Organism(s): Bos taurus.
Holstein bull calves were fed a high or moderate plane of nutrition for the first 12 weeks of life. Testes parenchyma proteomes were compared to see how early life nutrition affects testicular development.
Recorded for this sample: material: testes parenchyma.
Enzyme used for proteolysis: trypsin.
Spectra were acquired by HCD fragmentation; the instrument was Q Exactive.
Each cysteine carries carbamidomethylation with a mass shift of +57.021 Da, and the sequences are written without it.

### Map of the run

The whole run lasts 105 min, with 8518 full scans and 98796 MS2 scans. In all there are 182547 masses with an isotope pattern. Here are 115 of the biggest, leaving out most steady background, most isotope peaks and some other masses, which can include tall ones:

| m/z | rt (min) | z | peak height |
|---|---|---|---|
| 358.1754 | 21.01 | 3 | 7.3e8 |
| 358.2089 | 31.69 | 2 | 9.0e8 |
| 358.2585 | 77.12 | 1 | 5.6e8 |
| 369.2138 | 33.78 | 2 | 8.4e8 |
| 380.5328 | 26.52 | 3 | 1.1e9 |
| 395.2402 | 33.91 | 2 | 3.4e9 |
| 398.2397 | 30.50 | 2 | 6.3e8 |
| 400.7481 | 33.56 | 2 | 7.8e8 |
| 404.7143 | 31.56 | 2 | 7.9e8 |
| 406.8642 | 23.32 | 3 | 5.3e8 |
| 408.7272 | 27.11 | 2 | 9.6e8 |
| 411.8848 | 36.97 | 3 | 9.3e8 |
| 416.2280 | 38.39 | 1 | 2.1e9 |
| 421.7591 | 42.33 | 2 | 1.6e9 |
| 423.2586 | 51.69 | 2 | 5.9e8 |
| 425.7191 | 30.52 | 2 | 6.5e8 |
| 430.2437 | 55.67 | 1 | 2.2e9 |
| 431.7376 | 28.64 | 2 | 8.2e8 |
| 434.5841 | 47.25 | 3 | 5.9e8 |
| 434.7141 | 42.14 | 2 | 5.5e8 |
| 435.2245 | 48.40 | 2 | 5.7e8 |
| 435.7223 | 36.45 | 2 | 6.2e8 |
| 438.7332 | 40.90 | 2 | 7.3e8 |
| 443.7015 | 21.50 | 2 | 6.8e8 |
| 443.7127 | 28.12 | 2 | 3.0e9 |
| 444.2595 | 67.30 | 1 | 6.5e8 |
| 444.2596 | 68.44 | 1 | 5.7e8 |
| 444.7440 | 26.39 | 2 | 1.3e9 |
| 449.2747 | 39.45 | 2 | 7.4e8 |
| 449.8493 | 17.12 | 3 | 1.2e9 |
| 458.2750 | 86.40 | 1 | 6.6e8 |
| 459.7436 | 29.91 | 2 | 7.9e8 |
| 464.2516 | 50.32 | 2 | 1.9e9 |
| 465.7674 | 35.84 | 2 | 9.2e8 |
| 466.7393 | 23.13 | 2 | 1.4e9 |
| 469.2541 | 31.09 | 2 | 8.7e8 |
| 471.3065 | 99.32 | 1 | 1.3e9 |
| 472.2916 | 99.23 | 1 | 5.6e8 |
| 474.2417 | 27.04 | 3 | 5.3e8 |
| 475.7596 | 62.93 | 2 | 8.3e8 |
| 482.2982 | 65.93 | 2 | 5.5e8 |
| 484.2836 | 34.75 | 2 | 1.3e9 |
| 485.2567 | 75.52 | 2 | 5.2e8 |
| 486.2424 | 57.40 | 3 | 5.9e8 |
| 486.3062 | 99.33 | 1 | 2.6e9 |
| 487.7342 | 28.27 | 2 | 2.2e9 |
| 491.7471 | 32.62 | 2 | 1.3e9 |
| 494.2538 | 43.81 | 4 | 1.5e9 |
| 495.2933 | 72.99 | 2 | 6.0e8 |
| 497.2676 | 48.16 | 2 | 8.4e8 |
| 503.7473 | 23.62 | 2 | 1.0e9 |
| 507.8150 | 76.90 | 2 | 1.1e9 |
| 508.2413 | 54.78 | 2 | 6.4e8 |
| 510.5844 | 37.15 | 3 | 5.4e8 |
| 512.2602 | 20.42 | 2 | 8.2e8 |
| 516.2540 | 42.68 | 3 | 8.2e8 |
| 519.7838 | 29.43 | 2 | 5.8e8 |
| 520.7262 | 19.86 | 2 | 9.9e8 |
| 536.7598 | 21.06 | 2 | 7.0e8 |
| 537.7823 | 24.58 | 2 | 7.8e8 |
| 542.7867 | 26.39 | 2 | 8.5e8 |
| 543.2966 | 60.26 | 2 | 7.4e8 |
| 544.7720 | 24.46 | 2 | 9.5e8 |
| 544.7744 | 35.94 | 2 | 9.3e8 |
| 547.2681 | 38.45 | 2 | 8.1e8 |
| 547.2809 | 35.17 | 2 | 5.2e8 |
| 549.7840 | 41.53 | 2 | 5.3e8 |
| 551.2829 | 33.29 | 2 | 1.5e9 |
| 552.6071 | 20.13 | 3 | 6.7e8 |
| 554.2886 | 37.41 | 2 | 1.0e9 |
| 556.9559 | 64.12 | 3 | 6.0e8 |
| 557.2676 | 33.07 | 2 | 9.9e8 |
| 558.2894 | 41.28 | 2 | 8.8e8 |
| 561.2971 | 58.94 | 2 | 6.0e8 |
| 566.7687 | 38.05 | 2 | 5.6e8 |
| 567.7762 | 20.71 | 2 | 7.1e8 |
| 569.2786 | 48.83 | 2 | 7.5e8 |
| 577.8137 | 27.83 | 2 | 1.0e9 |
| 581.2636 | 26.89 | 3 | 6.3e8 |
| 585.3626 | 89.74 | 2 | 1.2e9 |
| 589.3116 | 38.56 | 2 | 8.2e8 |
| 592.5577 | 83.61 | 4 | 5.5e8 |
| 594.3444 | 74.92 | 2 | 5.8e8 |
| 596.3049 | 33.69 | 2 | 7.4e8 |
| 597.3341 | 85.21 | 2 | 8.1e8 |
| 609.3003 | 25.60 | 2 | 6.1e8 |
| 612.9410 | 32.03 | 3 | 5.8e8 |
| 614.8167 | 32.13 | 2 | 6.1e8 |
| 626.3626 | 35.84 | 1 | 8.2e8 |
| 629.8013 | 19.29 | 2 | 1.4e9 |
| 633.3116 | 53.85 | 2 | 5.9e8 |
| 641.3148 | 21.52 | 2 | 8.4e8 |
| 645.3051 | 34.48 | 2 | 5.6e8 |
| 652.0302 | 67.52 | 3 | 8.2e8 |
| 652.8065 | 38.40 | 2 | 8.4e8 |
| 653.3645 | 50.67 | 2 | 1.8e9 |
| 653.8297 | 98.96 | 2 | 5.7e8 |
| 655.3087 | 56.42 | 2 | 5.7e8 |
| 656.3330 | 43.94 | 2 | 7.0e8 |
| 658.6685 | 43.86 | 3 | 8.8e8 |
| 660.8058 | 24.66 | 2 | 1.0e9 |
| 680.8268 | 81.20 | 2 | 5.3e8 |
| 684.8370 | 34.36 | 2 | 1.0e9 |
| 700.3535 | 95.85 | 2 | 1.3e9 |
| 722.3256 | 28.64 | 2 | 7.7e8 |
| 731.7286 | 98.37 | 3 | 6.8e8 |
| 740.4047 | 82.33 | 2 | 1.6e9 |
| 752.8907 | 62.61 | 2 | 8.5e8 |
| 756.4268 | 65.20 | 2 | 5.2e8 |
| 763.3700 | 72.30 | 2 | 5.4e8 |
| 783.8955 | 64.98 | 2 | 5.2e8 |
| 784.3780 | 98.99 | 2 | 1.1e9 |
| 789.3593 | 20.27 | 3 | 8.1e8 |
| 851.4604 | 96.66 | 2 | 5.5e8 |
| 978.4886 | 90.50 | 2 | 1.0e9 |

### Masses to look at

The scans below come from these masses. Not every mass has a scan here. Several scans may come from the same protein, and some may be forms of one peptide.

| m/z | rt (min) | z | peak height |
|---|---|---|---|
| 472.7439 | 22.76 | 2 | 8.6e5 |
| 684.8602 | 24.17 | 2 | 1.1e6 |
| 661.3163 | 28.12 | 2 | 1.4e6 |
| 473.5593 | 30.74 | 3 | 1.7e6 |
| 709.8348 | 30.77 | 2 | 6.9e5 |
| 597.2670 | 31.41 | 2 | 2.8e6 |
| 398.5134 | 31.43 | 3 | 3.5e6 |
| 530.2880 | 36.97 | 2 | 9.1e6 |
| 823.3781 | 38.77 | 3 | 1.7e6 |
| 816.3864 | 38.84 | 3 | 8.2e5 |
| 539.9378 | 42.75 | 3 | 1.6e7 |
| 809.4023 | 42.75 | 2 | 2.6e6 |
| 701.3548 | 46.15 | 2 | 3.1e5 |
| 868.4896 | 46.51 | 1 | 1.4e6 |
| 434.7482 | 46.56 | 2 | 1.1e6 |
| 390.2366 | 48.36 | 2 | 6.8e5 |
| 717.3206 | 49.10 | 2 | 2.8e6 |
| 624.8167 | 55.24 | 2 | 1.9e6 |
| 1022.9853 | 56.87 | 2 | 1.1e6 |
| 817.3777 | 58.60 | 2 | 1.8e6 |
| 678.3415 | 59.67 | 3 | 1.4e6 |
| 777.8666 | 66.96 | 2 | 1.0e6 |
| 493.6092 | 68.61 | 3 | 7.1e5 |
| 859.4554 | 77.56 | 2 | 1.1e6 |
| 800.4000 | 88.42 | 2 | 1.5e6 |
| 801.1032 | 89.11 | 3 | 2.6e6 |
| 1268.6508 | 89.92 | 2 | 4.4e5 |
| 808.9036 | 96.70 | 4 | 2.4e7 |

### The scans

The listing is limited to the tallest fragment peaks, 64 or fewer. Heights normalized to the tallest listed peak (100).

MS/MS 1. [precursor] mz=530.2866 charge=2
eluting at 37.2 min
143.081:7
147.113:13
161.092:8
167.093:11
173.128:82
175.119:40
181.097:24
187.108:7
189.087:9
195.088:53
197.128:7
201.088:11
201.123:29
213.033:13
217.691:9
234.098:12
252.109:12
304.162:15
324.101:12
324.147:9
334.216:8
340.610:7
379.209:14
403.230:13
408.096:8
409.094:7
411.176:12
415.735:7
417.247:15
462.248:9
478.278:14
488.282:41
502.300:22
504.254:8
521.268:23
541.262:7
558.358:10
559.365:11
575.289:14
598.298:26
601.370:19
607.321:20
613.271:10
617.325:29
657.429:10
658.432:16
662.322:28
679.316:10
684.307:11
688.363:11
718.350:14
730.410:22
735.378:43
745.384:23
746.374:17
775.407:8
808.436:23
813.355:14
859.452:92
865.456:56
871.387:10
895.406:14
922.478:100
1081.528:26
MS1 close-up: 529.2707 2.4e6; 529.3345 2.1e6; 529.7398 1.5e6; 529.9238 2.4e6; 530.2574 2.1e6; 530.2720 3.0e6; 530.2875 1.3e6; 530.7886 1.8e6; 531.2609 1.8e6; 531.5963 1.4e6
Explained peaks: 175.119 (y1), 304.162 (y2), 403.230 (y3), 502.300 (y4), 601.370 (y5), 730.410 (y6), 859.452 (y7), 201.123 (b2), 173.128 (a2)
Proposed sequence: TVEEVVVER
Certainty: almost certain, 99%
Likely co-fragmented peptide: HGGPLPYYR, 2+, precursor 530.27. Ions: 195.088 (b2), 252.109 (b3), 462.248 (b5), 598.298 (y4), 808.436 (y6), 865.456 (y7), 922.478 (y8)

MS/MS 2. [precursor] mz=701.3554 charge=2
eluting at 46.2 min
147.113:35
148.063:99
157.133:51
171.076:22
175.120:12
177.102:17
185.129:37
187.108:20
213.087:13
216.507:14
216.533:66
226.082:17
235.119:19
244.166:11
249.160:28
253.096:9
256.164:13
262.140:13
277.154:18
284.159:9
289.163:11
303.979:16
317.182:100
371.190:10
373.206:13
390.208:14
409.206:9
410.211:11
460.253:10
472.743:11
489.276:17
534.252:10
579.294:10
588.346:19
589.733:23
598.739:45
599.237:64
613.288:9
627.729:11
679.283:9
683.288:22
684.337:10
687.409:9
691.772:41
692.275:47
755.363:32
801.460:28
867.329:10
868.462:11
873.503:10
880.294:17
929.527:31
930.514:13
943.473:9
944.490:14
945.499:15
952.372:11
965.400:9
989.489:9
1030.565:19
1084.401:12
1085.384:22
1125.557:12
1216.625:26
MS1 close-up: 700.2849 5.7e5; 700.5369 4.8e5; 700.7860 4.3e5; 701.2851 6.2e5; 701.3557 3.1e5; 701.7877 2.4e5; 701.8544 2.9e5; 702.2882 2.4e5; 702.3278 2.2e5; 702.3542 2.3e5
Explained peaks: 147.113 (y1), 613.288 (y5), 684.337 (y6), 755.363 (y7), 868.462 (y8), 1125.557 (y10), 277.154 (b2), 534.252 (b4), 989.489 (b9), 249.160 (a2)
Proposed sequence: YLEQLAAEAHEK
Certainty: highly likely, 90%
Likely co-fragmented peptide: AIADTGANVVVTGGR, 2+, precursor 700.88. Ions: 175.120 (y1), 185.129 (b2), 256.164 (b3), 289.163 (y3), 371.190 (b4), 390.208 (y4), 489.276 (y5), 588.346 (y6), 687.409 (y7), 801.460 (y8), 1030.565 (y11), 1216.625 (y13)

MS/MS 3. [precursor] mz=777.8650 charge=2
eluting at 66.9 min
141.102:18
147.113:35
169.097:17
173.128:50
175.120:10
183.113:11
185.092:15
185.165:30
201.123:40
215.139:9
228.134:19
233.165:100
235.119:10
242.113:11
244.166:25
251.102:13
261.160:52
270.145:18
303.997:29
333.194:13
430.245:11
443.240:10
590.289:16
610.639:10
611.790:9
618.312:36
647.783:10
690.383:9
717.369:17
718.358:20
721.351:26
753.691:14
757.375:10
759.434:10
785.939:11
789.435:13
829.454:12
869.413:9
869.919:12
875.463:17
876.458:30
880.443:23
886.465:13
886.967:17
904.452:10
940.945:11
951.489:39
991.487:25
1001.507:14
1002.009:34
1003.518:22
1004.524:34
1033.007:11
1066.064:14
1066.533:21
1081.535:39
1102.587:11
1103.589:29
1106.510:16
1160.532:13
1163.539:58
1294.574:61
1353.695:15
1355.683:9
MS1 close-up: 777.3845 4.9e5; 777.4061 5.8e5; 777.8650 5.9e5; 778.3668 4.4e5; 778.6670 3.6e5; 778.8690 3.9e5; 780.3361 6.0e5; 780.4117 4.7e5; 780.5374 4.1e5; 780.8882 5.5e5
Explained peaks: 147.113 (y1), 333.194 (y2), 590.289 (y4), 718.358 (y5), 904.452 (y7), 991.487 (y8), 1106.510 (y9), 1163.539 (y10), 1294.574 (y11), 647.783 (y11 2+), 261.160 (b2), 443.240 (y3-H2O), 233.165 (a2)
Proposed sequence: FIMGDSSVQEQWK
Certainty: almost certain, 99%
Likely co-fragmented peptide: ISSYVQSGISTWPK, 2+, precursor 776.90. Ions: 201.123 (b2), 244.166 (y2), 430.245 (y3), 875.463 (y8), 1003.518 (y9), 1102.587 (y10)

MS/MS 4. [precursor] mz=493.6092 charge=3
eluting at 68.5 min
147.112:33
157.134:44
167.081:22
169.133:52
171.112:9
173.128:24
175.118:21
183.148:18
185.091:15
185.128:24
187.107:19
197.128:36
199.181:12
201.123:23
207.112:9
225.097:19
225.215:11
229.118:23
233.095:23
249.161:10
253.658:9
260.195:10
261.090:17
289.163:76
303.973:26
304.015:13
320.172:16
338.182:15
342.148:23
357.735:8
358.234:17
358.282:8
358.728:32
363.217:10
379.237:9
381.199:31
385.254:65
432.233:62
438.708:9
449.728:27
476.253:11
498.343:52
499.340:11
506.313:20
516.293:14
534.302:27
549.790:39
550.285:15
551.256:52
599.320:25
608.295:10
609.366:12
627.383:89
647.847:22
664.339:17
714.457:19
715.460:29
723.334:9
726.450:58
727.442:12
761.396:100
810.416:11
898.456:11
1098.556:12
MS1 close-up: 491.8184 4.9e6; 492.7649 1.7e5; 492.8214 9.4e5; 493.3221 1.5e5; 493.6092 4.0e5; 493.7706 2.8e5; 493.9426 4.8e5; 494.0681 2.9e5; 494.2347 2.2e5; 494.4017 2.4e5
Explained peaks: 175.118 (y1), 289.163 (y2), 551.256 (y4), 664.339 (y5), 761.396 (y6), 381.199 (y6 2+), 898.456 (y7), 449.728 (y7 2+), 1098.556 (y9), 549.790 (y9 2+), 599.320 (y10 2+), 647.847 (y11 2+), 432.233 (y11 3+), 185.128 (b2), 157.134 (a2), 320.172 (int. LSH-H2O), 338.182 (int. LSH), 534.302 (int. PVLSH)
Proposed sequence: LAPVLSHPIFDNR
Certainty: almost certain, 99%

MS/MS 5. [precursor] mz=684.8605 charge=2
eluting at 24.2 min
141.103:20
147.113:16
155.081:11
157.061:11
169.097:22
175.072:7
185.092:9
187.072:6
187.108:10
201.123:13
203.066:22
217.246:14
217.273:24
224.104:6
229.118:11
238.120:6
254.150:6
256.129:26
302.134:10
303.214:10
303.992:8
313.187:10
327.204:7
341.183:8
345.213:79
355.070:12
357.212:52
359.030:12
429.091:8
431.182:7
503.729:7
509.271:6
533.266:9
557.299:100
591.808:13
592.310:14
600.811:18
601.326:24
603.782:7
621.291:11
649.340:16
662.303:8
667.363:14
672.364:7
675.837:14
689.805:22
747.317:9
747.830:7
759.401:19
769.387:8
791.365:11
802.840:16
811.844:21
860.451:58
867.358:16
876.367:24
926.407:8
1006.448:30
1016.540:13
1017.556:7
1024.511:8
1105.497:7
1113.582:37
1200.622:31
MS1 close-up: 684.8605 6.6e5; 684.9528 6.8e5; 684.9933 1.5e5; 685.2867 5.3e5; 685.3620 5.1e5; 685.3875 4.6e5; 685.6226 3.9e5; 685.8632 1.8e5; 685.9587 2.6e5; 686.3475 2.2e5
Explained peaks: 147.113 (y1), 345.213 (y3), 601.326 (y6), 672.364 (y7), 759.401 (y8), 860.451 (y9), 1016.540 (y11), 1113.582 (y12), 557.299 (y12 2+), 1200.622 (y13), 600.811 (y13 2+), 649.340 (y14 2+), 169.097 (b2), 256.129 (b3), 509.271 (b6), 1024.511 (b12), 327.204 (y3-H2O), 591.808 (y13-H2O 2+), 238.120 (b3-H2O), 592.310 (b7-H2O), 141.103 (a2), 155.081 (int. PG), 185.092 (int. PS), 201.123 (int. VT), 254.150 (int. PGV), 341.183 (int. SPGV)
Proposed sequence: APSPGVTSAGAQPTK
Certainty: almost certain, 99%

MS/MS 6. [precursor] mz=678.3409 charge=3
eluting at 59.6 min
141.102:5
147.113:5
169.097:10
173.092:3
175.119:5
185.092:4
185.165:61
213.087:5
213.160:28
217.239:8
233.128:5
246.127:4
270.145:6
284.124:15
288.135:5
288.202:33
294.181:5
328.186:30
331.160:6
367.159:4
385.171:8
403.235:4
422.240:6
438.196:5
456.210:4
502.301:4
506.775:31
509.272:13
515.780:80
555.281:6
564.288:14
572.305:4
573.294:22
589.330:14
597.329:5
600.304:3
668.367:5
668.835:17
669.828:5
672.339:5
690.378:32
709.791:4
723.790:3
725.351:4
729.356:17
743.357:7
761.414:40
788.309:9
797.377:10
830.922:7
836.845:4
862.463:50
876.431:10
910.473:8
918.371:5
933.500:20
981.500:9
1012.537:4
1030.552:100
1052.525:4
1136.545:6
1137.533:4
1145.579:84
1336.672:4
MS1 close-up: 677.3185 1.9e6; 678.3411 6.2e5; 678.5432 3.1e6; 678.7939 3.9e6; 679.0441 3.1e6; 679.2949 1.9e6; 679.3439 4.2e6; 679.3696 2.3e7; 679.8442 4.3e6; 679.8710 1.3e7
Explained peaks: 175.119 (y1), 1336.672 (y11), 668.835 (y11 2+), 830.922 (y15 2+), 981.500 (y18 2+), 173.092 (b2), 284.124 (b3-H2O), 797.377 (b16-NH3 2+), 672.339 (p-H2O 3+)
Proposed sequence: ATEAPAGVPPHPQDLEFTR
Certainty: highly likely, 90%

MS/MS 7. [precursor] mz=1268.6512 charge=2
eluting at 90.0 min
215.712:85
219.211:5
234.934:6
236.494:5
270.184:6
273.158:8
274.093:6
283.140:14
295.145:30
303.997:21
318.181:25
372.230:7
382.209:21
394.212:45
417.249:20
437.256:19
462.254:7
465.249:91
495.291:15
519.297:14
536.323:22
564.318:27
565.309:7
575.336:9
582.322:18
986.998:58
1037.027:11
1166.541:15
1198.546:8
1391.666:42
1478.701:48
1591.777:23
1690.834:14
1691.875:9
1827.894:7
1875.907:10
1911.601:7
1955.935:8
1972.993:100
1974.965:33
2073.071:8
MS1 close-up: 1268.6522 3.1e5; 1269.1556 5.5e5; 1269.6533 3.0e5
Explained peaks: 462.254 (y4), 575.336 (y5), 1166.541 (y12), 1391.666 (y14), 1478.701 (y15), 1591.777 (y16), 1690.834 (y17), 1875.907 (y19), 1972.993 (y20), 986.998 (y20 2+), 295.145 (b2), 394.212 (b3), 465.249 (b4), 564.318 (b5), 1955.935 (y20-NH3), 437.256 (a4), 536.323 (a5), 283.140 (int. PGQ), 318.181 (int. FVA), 382.209 (int. VPGQ), 417.249 (int. FVAV), 495.291 (int. PGQVI), 582.322 (int. PGQVIS)
Proposed sequence: FFVAVPGQVISPQSGSSGTDLTVDK
Certainty: almost certain, 99%

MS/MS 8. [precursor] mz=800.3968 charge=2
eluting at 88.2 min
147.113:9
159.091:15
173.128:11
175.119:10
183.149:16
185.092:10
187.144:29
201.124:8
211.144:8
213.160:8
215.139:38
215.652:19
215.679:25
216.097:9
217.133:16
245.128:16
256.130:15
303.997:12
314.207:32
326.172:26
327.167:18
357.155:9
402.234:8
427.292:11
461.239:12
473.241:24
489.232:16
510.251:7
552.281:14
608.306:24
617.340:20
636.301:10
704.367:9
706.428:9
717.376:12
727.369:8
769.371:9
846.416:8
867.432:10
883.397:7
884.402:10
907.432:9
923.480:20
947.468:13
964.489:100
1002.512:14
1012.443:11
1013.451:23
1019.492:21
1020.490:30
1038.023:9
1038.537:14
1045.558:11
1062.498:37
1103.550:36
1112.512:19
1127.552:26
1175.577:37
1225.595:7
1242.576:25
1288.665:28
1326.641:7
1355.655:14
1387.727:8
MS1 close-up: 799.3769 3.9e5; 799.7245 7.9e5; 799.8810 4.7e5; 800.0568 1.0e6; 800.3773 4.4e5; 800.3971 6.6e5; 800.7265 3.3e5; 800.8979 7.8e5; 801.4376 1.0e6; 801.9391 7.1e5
Explained peaks: 175.119 (y1), 617.340 (y5), 704.367 (y6), 867.432 (y7), 964.489 (y8), 1127.552 (y9), 1242.576 (y10), 1355.655 (y11), 245.128 (b2), 473.241 (b4), 636.301 (b5), 947.468 (y8-NH3), 1062.498 (b9-H2O), 217.133 (a2), 608.306 (a5), 326.172 (int. PID), 489.232 (int. PIDY)
Proposed sequence: FPIDYPYSPPTFR
Certainty: almost certain, 99%

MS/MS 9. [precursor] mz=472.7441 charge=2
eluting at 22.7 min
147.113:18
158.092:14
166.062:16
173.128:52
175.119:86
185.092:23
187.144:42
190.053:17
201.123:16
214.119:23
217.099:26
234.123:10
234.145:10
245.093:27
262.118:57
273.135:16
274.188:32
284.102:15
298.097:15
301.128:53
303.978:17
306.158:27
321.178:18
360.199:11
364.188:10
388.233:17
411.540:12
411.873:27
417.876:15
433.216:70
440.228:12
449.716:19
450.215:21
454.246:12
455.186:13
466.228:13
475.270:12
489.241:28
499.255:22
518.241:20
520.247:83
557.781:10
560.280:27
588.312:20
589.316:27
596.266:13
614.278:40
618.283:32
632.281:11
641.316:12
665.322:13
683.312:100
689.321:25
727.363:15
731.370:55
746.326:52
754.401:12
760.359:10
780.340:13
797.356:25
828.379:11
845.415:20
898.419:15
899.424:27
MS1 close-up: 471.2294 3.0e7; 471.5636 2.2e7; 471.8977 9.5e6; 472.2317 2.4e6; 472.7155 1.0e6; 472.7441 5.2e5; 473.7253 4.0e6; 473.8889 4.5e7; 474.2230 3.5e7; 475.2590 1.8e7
Explained peaks: 175.119 (y1), 360.199 (y3), 489.241 (y4), 618.283 (y5), 731.370 (y6), 845.415 (y7), 214.119 (b2), 158.092 (y1-NH3), 301.128 (y5-NH3 2+), 828.379 (y7-NH3)
Proposed sequence: VNLEEQGR
Certainty: almost certain, 99%

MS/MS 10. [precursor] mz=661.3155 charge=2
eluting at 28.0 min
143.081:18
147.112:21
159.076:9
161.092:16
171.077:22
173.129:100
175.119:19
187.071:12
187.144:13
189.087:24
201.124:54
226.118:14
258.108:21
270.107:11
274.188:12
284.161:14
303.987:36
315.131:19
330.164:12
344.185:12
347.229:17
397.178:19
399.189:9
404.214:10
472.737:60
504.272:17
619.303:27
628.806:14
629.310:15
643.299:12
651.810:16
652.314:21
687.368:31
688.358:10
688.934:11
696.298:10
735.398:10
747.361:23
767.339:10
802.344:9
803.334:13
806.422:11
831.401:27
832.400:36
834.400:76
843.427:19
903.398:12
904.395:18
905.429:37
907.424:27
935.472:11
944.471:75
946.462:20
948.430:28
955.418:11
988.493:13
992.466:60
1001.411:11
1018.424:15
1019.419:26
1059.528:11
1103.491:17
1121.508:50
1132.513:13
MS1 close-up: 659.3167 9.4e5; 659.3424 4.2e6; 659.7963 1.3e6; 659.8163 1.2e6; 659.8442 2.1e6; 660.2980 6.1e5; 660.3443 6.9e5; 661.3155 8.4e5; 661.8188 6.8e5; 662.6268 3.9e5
Explained peaks: 175.119 (y1), 274.188 (y2), 504.272 (y4), 619.303 (y5), 747.361 (y6), 834.400 (y7), 905.429 (y8), 992.466 (y9), 1121.508 (y10), 201.124 (b2), 330.164 (b3), 1103.491 (y10-H2O), 399.189 (b4-H2O), 173.129 (a2), 652.314 (p-H2O 2+)
Proposed sequence: SLESASQDTEVR
Certainty: almost certain, 99%

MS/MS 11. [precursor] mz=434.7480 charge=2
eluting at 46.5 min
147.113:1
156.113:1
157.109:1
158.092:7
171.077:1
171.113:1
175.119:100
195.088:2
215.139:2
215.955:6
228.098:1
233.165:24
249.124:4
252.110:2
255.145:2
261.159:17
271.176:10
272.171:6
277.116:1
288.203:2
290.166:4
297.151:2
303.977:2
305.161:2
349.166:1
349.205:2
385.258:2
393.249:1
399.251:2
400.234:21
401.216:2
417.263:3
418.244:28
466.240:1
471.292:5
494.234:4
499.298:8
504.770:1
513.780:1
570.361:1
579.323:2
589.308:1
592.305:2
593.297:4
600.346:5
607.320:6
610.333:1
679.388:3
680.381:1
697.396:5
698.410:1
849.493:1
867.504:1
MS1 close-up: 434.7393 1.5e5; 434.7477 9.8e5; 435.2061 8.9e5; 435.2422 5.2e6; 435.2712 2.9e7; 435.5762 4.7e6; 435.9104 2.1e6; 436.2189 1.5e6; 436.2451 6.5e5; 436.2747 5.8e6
Explained peaks: 147.113 (y1), 471.292 (y4), 570.361 (y5), 171.077 (b2), 228.098 (b3)
Proposed sequence: (ac)-AGGAVPNLK
Certainty: highly likely, 90%

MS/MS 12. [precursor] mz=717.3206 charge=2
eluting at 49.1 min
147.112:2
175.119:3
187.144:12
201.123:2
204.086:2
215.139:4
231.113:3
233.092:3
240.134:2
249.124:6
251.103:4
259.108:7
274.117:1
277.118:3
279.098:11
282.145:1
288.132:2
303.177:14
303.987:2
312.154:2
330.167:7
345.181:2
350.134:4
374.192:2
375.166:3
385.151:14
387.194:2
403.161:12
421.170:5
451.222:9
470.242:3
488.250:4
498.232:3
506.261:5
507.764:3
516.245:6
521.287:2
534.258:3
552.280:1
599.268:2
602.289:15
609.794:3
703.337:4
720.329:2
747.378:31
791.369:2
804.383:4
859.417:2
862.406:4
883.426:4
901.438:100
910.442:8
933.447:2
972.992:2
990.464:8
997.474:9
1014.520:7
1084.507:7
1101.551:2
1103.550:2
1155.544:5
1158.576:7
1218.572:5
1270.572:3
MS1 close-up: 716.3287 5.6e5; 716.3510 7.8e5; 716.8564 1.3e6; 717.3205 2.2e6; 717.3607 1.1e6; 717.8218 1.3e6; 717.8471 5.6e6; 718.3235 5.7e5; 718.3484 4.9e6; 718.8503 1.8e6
Explained peaks: 175.119 (y1), 521.287 (y4), 747.378 (y6), 374.192 (y6 2+), 910.442 (y7), 997.474 (y8), 1084.507 (y9), 1155.544 (y10), 1270.572 (y11), 279.098 (b2), 350.134 (b3), 251.103 (a2)
Proposed sequence: YDASSYPEQFAR
Certainty: almost certain, 99%
Likely co-fragmented peptide: EFGSLPTTPSDQR, 2+, precursor 717.85. Ions: 277.118 (b2), 303.177 (y2), 421.170 (b4), 534.258 (b5), 602.289 (y5), 703.337 (y6), 804.383 (y7), 901.438 (y8), 1014.520 (y9), 1101.551 (y10), 1158.576 (y11)

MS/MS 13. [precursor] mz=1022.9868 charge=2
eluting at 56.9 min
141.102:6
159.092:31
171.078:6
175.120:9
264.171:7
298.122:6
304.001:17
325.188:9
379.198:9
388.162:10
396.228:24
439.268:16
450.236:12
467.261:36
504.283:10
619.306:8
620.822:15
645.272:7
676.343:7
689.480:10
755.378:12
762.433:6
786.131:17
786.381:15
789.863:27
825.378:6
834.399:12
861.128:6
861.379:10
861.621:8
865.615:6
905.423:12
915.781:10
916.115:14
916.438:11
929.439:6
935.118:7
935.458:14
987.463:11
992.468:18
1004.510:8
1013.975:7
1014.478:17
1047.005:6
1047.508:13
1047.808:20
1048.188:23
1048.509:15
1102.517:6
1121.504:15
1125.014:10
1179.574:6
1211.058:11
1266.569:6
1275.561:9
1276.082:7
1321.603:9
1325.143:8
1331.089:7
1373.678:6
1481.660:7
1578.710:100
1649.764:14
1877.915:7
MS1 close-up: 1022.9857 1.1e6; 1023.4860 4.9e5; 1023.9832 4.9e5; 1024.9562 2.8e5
Relative to scan 10, the neutral mass is about 723.34 Da heavier. Recurring here: scan 10's y1, y4, y5, y7, y8, y9 and y10.
Explained peaks: 175.120 (y1), 504.283 (y4), 619.306 (y5), 834.399 (y7), 905.423 (y8), 992.468 (y9), 1121.504 (y10), 1321.603 (y12), 1481.660 (y13), 1578.710 (y14), 789.863 (y14 2+), 1649.764 (y15), 825.378 (y15 2+), 987.463 (y18 2+), 396.228 (b4), 467.261 (b5), 264.171 (b3-H2O), 379.198 (b4-NH3), 450.236 (b5-NH3), 141.102 (a2), 439.268 (a5), 1013.975 (p-H2O 2+), 1014.478 (p-NH3 2+), 325.188 (int. PLN)
Proposed sequence: APLNAPCSLESASQDTEVR
Certainty: almost certain, 99%

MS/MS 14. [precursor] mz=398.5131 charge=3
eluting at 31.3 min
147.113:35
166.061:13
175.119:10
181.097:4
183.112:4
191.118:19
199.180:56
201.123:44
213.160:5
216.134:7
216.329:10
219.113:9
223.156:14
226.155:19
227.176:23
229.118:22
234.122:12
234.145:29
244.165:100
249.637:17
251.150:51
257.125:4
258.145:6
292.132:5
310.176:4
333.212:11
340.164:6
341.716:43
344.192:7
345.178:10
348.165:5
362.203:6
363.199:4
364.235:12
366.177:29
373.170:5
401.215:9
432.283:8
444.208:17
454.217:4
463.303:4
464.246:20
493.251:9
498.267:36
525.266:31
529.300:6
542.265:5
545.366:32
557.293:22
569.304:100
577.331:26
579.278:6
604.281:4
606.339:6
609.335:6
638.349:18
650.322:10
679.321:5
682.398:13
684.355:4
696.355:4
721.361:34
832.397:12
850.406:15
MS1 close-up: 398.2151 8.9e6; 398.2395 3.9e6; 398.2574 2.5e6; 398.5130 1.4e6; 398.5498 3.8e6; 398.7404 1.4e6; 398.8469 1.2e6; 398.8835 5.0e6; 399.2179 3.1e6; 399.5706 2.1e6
Explained peaks: 147.113 (y1), 310.176 (y2), 542.265 (y4), 679.321 (y5), 340.164 (y5 2+), 454.217 (y7 2+)
Proposed sequence: DGNDLHMTYK
Certainty: highly likely, 90%

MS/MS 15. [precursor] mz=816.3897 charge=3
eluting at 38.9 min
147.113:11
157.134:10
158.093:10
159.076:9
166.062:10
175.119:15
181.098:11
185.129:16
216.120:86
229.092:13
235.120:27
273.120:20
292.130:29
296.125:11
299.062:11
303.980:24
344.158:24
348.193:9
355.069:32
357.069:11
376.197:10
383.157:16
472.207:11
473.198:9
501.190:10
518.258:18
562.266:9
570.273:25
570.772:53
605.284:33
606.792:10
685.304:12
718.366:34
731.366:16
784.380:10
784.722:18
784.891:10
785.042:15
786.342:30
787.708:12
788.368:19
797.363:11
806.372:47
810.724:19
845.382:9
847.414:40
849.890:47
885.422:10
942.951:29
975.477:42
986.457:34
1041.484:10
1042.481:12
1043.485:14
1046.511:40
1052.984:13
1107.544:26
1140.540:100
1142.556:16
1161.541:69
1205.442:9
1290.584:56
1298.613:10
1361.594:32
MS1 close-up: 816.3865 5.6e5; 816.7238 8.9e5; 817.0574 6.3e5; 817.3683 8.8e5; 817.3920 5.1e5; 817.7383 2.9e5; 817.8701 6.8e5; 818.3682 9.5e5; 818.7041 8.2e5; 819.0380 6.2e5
Explained peaks: 175.119 (y1), 376.197 (y4), 570.273 (y6), 685.304 (y7), 786.342 (y8), 885.422 (y9), 986.457 (y10), 1043.485 (y11), 1140.540 (y12), 570.772 (y12 2+), 1298.613 (y14), 806.372 (y17 2+), 849.890 (y18 2+), 942.951 (y20 2+), 185.129 (b2), 348.193 (b3), 158.093 (y1-NH3), 562.266 (y12-NH3 2+), 797.363 (y17-H2O 2+), 1041.484 (y22-H2O 2+), 731.366 (b7-H2O), 1290.584 (b13-NH3), 157.134 (a2), 810.724 (p-NH3 3+), 159.076 (int. SA), 292.130 (int. YQ), 472.207 (int. PSESA)
Proposed sequence: IAYQSSVSPSESAPGTVTN(deam)GHGGSR
Certainty: almost certain, 99%

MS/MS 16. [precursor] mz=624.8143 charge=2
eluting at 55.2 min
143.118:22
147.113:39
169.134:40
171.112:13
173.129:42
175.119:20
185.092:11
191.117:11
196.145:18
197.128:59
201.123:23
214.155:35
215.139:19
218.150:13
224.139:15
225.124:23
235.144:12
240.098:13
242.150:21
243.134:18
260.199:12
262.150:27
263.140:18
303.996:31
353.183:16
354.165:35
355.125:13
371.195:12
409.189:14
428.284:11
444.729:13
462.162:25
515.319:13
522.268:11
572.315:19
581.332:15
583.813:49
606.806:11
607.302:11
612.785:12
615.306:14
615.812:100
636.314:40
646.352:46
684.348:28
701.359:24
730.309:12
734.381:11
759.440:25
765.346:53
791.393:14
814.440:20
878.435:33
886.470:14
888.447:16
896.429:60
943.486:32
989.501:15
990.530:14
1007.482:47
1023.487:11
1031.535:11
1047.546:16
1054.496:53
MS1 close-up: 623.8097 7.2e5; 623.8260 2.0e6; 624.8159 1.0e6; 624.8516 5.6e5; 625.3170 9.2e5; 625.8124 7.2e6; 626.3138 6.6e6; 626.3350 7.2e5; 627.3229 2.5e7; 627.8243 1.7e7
Explained peaks: 175.119 (y1), 262.150 (y2), 409.189 (y3), 522.268 (y4), 636.314 (y5), 765.346 (y6), 878.435 (y7), 1007.482 (y8), 242.150 (b2), 371.195 (b3), 572.315 (y5-CH4SO), 701.359 (y6-CH4SO), 814.440 (y7-CH4SO), 943.486 (y8-CH4SO), 224.139 (b2-H2O), 225.124 (b2-NH3), 353.183 (b3-H2O), 354.165 (b3-NH3), 214.155 (a2), 615.812 (p-H2O 2+)
Proposed sequence: QLELENLM(ox)SR
Certainty: almost certain, 99%

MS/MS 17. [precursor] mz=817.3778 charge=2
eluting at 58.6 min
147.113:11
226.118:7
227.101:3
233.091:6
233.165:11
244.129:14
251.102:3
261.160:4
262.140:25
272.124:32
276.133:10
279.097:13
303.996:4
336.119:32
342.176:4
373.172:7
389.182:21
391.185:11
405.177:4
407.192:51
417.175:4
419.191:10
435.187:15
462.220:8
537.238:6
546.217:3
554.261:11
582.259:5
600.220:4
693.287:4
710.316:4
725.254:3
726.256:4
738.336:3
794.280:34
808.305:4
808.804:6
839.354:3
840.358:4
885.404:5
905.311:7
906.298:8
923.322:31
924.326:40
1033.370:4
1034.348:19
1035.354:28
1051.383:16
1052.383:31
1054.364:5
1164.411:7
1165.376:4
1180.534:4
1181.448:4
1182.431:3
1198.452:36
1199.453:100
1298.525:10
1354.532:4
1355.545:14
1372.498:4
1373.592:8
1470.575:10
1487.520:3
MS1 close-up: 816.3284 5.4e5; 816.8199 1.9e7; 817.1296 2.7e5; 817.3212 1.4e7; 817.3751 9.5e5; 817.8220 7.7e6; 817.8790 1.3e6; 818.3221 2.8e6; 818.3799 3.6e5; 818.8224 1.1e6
Explained peaks: 147.113 (y1), 738.336 (y6), 885.404 (y7), 1373.592 (y12), 261.160 (b2), 373.172 (y3-NH3), 233.165 (a2)
Proposed sequence: IFGTDSQFNAYNEK
Certainty: highly likely, 90%

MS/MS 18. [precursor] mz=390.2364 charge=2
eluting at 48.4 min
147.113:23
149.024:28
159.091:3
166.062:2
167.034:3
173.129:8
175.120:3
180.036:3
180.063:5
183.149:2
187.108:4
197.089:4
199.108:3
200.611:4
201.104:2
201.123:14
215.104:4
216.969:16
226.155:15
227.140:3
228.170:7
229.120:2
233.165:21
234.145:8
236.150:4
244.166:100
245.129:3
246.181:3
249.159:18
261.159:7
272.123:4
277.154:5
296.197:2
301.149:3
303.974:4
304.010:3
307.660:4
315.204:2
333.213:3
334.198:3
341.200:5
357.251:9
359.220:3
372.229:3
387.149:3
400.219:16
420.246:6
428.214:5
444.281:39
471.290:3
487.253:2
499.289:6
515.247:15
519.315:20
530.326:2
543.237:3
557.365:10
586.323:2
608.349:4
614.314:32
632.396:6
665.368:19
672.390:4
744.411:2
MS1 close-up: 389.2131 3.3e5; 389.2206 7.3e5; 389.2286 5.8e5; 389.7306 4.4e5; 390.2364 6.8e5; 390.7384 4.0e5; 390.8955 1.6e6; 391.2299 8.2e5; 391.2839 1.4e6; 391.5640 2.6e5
Explained peaks: 147.113 (y1), 234.145 (y2), 333.213 (y3), 420.246 (y4), 519.315 (y5), 632.396 (y6), 261.159 (b2), 315.204 (y3-H2O), 233.165 (a2)
Proposed sequence: FLVSVSK
Certainty: almost certain, 99%

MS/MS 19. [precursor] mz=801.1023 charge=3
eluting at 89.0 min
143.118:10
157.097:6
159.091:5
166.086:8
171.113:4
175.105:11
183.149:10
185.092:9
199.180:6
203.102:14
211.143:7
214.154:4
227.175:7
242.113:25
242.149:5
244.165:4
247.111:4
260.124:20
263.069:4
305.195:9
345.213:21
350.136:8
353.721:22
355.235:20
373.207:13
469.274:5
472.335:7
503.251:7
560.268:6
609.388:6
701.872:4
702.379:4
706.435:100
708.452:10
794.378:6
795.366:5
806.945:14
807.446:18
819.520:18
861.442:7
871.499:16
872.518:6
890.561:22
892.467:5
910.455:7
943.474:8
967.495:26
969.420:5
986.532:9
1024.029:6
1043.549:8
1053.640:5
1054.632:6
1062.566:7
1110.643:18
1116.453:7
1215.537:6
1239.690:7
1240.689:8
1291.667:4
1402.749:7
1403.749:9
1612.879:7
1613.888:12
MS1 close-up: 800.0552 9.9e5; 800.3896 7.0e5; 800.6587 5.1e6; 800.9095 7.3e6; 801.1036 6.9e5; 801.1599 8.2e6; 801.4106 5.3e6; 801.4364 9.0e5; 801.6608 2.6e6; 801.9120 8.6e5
Explained peaks: 244.165 (y2), 469.274 (y4), 892.467 (y8), 1062.566 (y10), 967.495 (y18 2+), 1024.029 (y19 2+), 227.175 (b2), 355.235 (b3), 910.455 (y17-NH3 2+), 199.180 (a2)
Proposed sequence: LLQLPSMTVENIAVSAHQPQPK
Certainty: highly likely, 90%
Likely co-fragmented peptide: TTGIVM(ox)DSGDGVTHTVPIYEGYALPHAILR, 4+, precursor 800.66. Ions: 203.102 (b2), 260.124 (b3), 373.207 (b4), 706.435 (y6), 819.520 (y7), 890.561 (y8), 1110.643 (y10), 1239.690 (y11), 1402.749 (y12), 1612.879 (y14)

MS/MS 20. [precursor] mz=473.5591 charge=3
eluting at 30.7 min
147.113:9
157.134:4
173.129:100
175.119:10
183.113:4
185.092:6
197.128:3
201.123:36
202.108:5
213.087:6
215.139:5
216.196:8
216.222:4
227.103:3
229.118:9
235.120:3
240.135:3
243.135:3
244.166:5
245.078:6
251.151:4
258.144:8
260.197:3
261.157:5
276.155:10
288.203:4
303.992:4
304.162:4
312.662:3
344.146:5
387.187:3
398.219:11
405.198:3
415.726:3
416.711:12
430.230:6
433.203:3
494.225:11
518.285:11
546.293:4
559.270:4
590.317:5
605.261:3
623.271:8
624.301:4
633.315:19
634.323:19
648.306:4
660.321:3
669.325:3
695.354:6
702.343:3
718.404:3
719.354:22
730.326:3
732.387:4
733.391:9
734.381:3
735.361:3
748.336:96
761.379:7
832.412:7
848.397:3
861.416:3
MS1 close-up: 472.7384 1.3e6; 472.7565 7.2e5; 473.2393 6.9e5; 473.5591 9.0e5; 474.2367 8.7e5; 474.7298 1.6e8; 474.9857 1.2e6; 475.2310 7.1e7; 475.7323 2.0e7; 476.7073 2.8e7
Explained peaks: 147.113 (y1), 276.155 (y2), 494.225 (y4), 623.271 (y5), 261.157 (b2), 398.219 (b3), 312.662 (b5 2+), 695.354 (b6), 258.144 (y2-H2O), 430.230 (y4-CH4SO), 559.270 (y5-CH4SO), 605.261 (y5-H2O), 660.321 (y6-CH4SO)
Proposed sequence: FLHPEATEAM(ox)EK
Certainty: highly likely, 90%

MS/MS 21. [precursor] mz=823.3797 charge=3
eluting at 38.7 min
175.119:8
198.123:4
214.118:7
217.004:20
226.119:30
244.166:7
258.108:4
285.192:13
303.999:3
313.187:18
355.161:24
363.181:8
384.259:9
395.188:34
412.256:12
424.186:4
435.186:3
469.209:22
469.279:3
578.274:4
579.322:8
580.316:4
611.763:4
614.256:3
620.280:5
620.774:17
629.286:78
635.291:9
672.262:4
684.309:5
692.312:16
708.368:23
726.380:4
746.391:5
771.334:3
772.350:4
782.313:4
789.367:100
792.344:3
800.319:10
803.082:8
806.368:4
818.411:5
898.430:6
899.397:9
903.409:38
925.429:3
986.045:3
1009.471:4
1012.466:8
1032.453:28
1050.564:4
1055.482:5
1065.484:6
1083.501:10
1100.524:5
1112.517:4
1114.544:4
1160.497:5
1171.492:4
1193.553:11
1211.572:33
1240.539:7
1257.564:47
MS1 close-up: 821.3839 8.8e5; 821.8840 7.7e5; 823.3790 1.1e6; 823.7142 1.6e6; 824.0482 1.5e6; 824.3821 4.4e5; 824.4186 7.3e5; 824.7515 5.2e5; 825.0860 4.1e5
Explained peaks: 175.119 (y1), 363.181 (y3), 578.274 (y5), 635.291 (y6), 692.312 (y7), 789.367 (y8), 395.188 (y8 2+), 903.409 (y9), 1032.453 (y10), 1257.564 (y12), 629.286 (y12 2+), 214.118 (b3), 313.187 (b4), 412.256 (b5), 469.279 (b6), 726.380 (b8), 898.430 (b10), 1012.466 (b12), 1083.501 (b13), 1211.572 (b14), 1240.539 (y12-NH3), 620.280 (y12-H2O 2+), 620.774 (y12-NH3 2+), 684.309 (y13-H2O 2+), 708.368 (b8-H2O), 1193.553 (b14-H2O), 285.192 (a4), 384.259 (a5), 198.123 (int. QP-CO), 226.119 (int. QP), 258.108 (int. EQ), 355.161 (int. PQE)
Proposed sequence: GVGVVGEQGDGGAQPQENPGGSQGMR
Certainty: almost certain, 99%

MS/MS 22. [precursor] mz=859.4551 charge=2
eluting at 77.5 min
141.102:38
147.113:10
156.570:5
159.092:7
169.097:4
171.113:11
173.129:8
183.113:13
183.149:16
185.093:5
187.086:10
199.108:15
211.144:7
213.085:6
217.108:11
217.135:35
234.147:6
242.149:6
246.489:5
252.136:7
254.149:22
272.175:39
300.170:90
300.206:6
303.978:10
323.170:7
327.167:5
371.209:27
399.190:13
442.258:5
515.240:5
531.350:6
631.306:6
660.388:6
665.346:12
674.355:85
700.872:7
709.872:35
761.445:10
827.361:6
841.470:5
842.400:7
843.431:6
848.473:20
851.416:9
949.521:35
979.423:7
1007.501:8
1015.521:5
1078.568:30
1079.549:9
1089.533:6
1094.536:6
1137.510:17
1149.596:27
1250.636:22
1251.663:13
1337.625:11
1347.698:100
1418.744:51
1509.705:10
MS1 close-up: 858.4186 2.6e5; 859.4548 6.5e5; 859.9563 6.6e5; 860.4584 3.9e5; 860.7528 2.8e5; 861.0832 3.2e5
Explained peaks: 147.113 (y1), 531.350 (y5), 660.388 (y6), 761.445 (y7), 848.473 (y8), 949.521 (y9), 1078.568 (y10), 1149.596 (y11), 1250.636 (y12), 1347.698 (y13), 674.355 (y13 2+), 1418.744 (y14), 709.872 (y14 2+), 300.170 (b2), 371.209 (b3), 665.346 (y13-H2O 2+), 700.872 (y14-H2O 2+), 272.175 (a2), 141.102 (int. AP-CO), 169.097 (int. AP), 171.113 (int. GL), 199.108 (int. PT), 399.190 (int. PTAE), 159.092 (immonium W)
Proposed sequence: IWAPTAETSTELTGLK
Certainty: almost certain, 99%

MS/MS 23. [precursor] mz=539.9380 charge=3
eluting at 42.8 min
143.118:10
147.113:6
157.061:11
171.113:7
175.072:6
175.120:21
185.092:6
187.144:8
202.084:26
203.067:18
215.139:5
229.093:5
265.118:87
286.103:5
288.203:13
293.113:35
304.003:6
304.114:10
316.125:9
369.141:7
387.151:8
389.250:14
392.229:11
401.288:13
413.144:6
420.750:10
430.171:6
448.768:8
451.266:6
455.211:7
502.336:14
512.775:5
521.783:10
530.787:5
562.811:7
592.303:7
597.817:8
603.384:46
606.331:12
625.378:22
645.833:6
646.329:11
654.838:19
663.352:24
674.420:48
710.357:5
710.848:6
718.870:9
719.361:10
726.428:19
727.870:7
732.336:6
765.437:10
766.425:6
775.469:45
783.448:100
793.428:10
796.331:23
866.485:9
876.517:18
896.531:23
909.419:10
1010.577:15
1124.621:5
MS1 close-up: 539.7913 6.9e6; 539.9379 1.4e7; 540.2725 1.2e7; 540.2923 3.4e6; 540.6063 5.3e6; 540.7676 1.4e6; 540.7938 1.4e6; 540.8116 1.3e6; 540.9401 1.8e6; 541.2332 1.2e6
Explained peaks: 175.120 (y1), 288.203 (y2), 401.288 (y3), 625.378 (y5), 726.428 (y6), 783.448 (y7), 392.229 (y7 2+), 896.531 (y8), 448.768 (y8 2+), 1010.577 (y9), 1124.621 (y10), 562.811 (y10 2+), 606.331 (y11 2+), 663.352 (y12 2+), 727.870 (y13 2+), 293.113 (b2), 765.437 (y7-H2O), 766.425 (y7-NH3), 597.817 (y11-NH3 2+), 654.838 (y12-NH3 2+), 718.870 (y13-H2O 2+), 719.361 (y13-NH3 2+), 265.118 (a2), 143.118 (int. LG-CO), 171.113 (int. LG), 202.084 (int. NS), 229.093 (int. NN), 316.125 (int. NSN), 430.171 (int. NSNN), 451.266 (int. SHLL)
Proposed sequence: YENSNNLGTSHLLR
Certainty: almost certain, 99%
Likely co-fragmented peptide: SDTTATLTIR, 2+, precursor 539.79. Ions: 203.067 (b2), 304.114 (b3), 389.250 (y3), 502.336 (y4), 603.384 (y5), 674.420 (y6), 775.469 (y7), 876.517 (y8)

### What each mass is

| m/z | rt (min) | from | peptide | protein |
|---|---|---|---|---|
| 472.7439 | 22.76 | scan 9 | VNLEEQGR | SETD2 |
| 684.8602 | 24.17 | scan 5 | APSPGVTSAGAQPTK | NUP214 |
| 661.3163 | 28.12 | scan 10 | SLESASQDTEVR | PTPN1 |
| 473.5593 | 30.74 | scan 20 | FLHPEATEAM(ox)EK | UBL4A |
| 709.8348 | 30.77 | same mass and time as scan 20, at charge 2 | FLHPEATEAM(ox)EK | UBL4A |
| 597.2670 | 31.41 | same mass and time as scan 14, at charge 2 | DGNDLHMTYK | DNAJA2 |
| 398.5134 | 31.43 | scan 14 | DGNDLHMTYK | DNAJA2 |
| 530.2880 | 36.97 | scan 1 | TVEEVVVER | TJP1 |
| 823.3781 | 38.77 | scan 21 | GVGVVGEQGDGGAQPQENPGGSQGMR | FATE1 |
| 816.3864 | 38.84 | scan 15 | IAYQSSVSPSESAPGTVTN(deam)GHGGSR | UBAP2 |
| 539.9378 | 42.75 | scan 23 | YENSNNLGTSHLLR | UQCRC2 |
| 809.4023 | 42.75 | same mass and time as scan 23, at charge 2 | YENSNNLGTSHLLR | UQCRC2 |
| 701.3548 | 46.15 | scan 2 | YLEQLAAEAHEK | FHOD3 |
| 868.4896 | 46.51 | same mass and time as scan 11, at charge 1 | (ac)-AGGAVPNLK | FATE1 |
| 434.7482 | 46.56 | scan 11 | (ac)-AGGAVPNLK | FATE1 |
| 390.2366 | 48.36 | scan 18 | FLVSVSK | USP19 |
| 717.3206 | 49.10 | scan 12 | YDASSYPEQFAR | TJP1 |
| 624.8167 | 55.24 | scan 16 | QLELENLM(ox)SR | PTPN1 |
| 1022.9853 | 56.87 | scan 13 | APLNAPCSLESASQDTEVR | PTPN1 |
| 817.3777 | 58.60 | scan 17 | IFGTDSQFNAYNEK | MSMO1 |
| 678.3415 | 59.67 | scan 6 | ATEAPAGVPPHPQDLEFTR | UQCRC2 |
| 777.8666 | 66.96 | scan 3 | FIMGDSSVQEQWK | PTPN1 |
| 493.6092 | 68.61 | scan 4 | LAPVLSHPIFDNR | RELA |
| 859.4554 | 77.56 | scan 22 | IWAPTAETSTELTGLK | DCAF8 |
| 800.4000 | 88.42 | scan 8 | FPIDYPYSPPTFR | UBE2R2 |
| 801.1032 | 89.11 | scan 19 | LLQLPSMTVENIAVSAHQPQPK | UBAP2 |
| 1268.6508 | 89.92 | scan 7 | FFVAVPGQVISPQSGSSGTDLTVDK | SPAG9 |
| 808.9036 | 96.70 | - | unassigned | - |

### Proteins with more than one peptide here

- Scans 1 and 12: 2 peptides of Zona occludens protein 1 (TJP1, A0AAA9S4Y0). These scans cover residues 458-466 and 1153-1164 of its 1855 residues.
- Scans 3, 10, 13 and 16: 4 peptides of Tyrosine-protein phosphatase non-receptor type (PTPN1, A0AAA9TFV5). These scans cover residues 157-166, 280-292 and 354-372 of its 429 residues.
- Scans 6 and 23: 2 peptides of Cytochrome b-c1 complex subunit 2, mitochondrial (UQCRC2, P23004). These scans cover residues 24-42 and 71-84 of its 453 residues.
- Scans 11 and 21: 2 peptides of Fetal and adult testis-expressed transcript protein homolog (FATE1, Q95LA0). These scans cover residues 2-10 and 82-107 of its 180 residues.
- Scans 15 and 19: 2 peptides of Ubiquitin associated protein 2 (UBAP2, E1BA82). These scans cover residues 481-502 and 628-652 of its 1137 residues.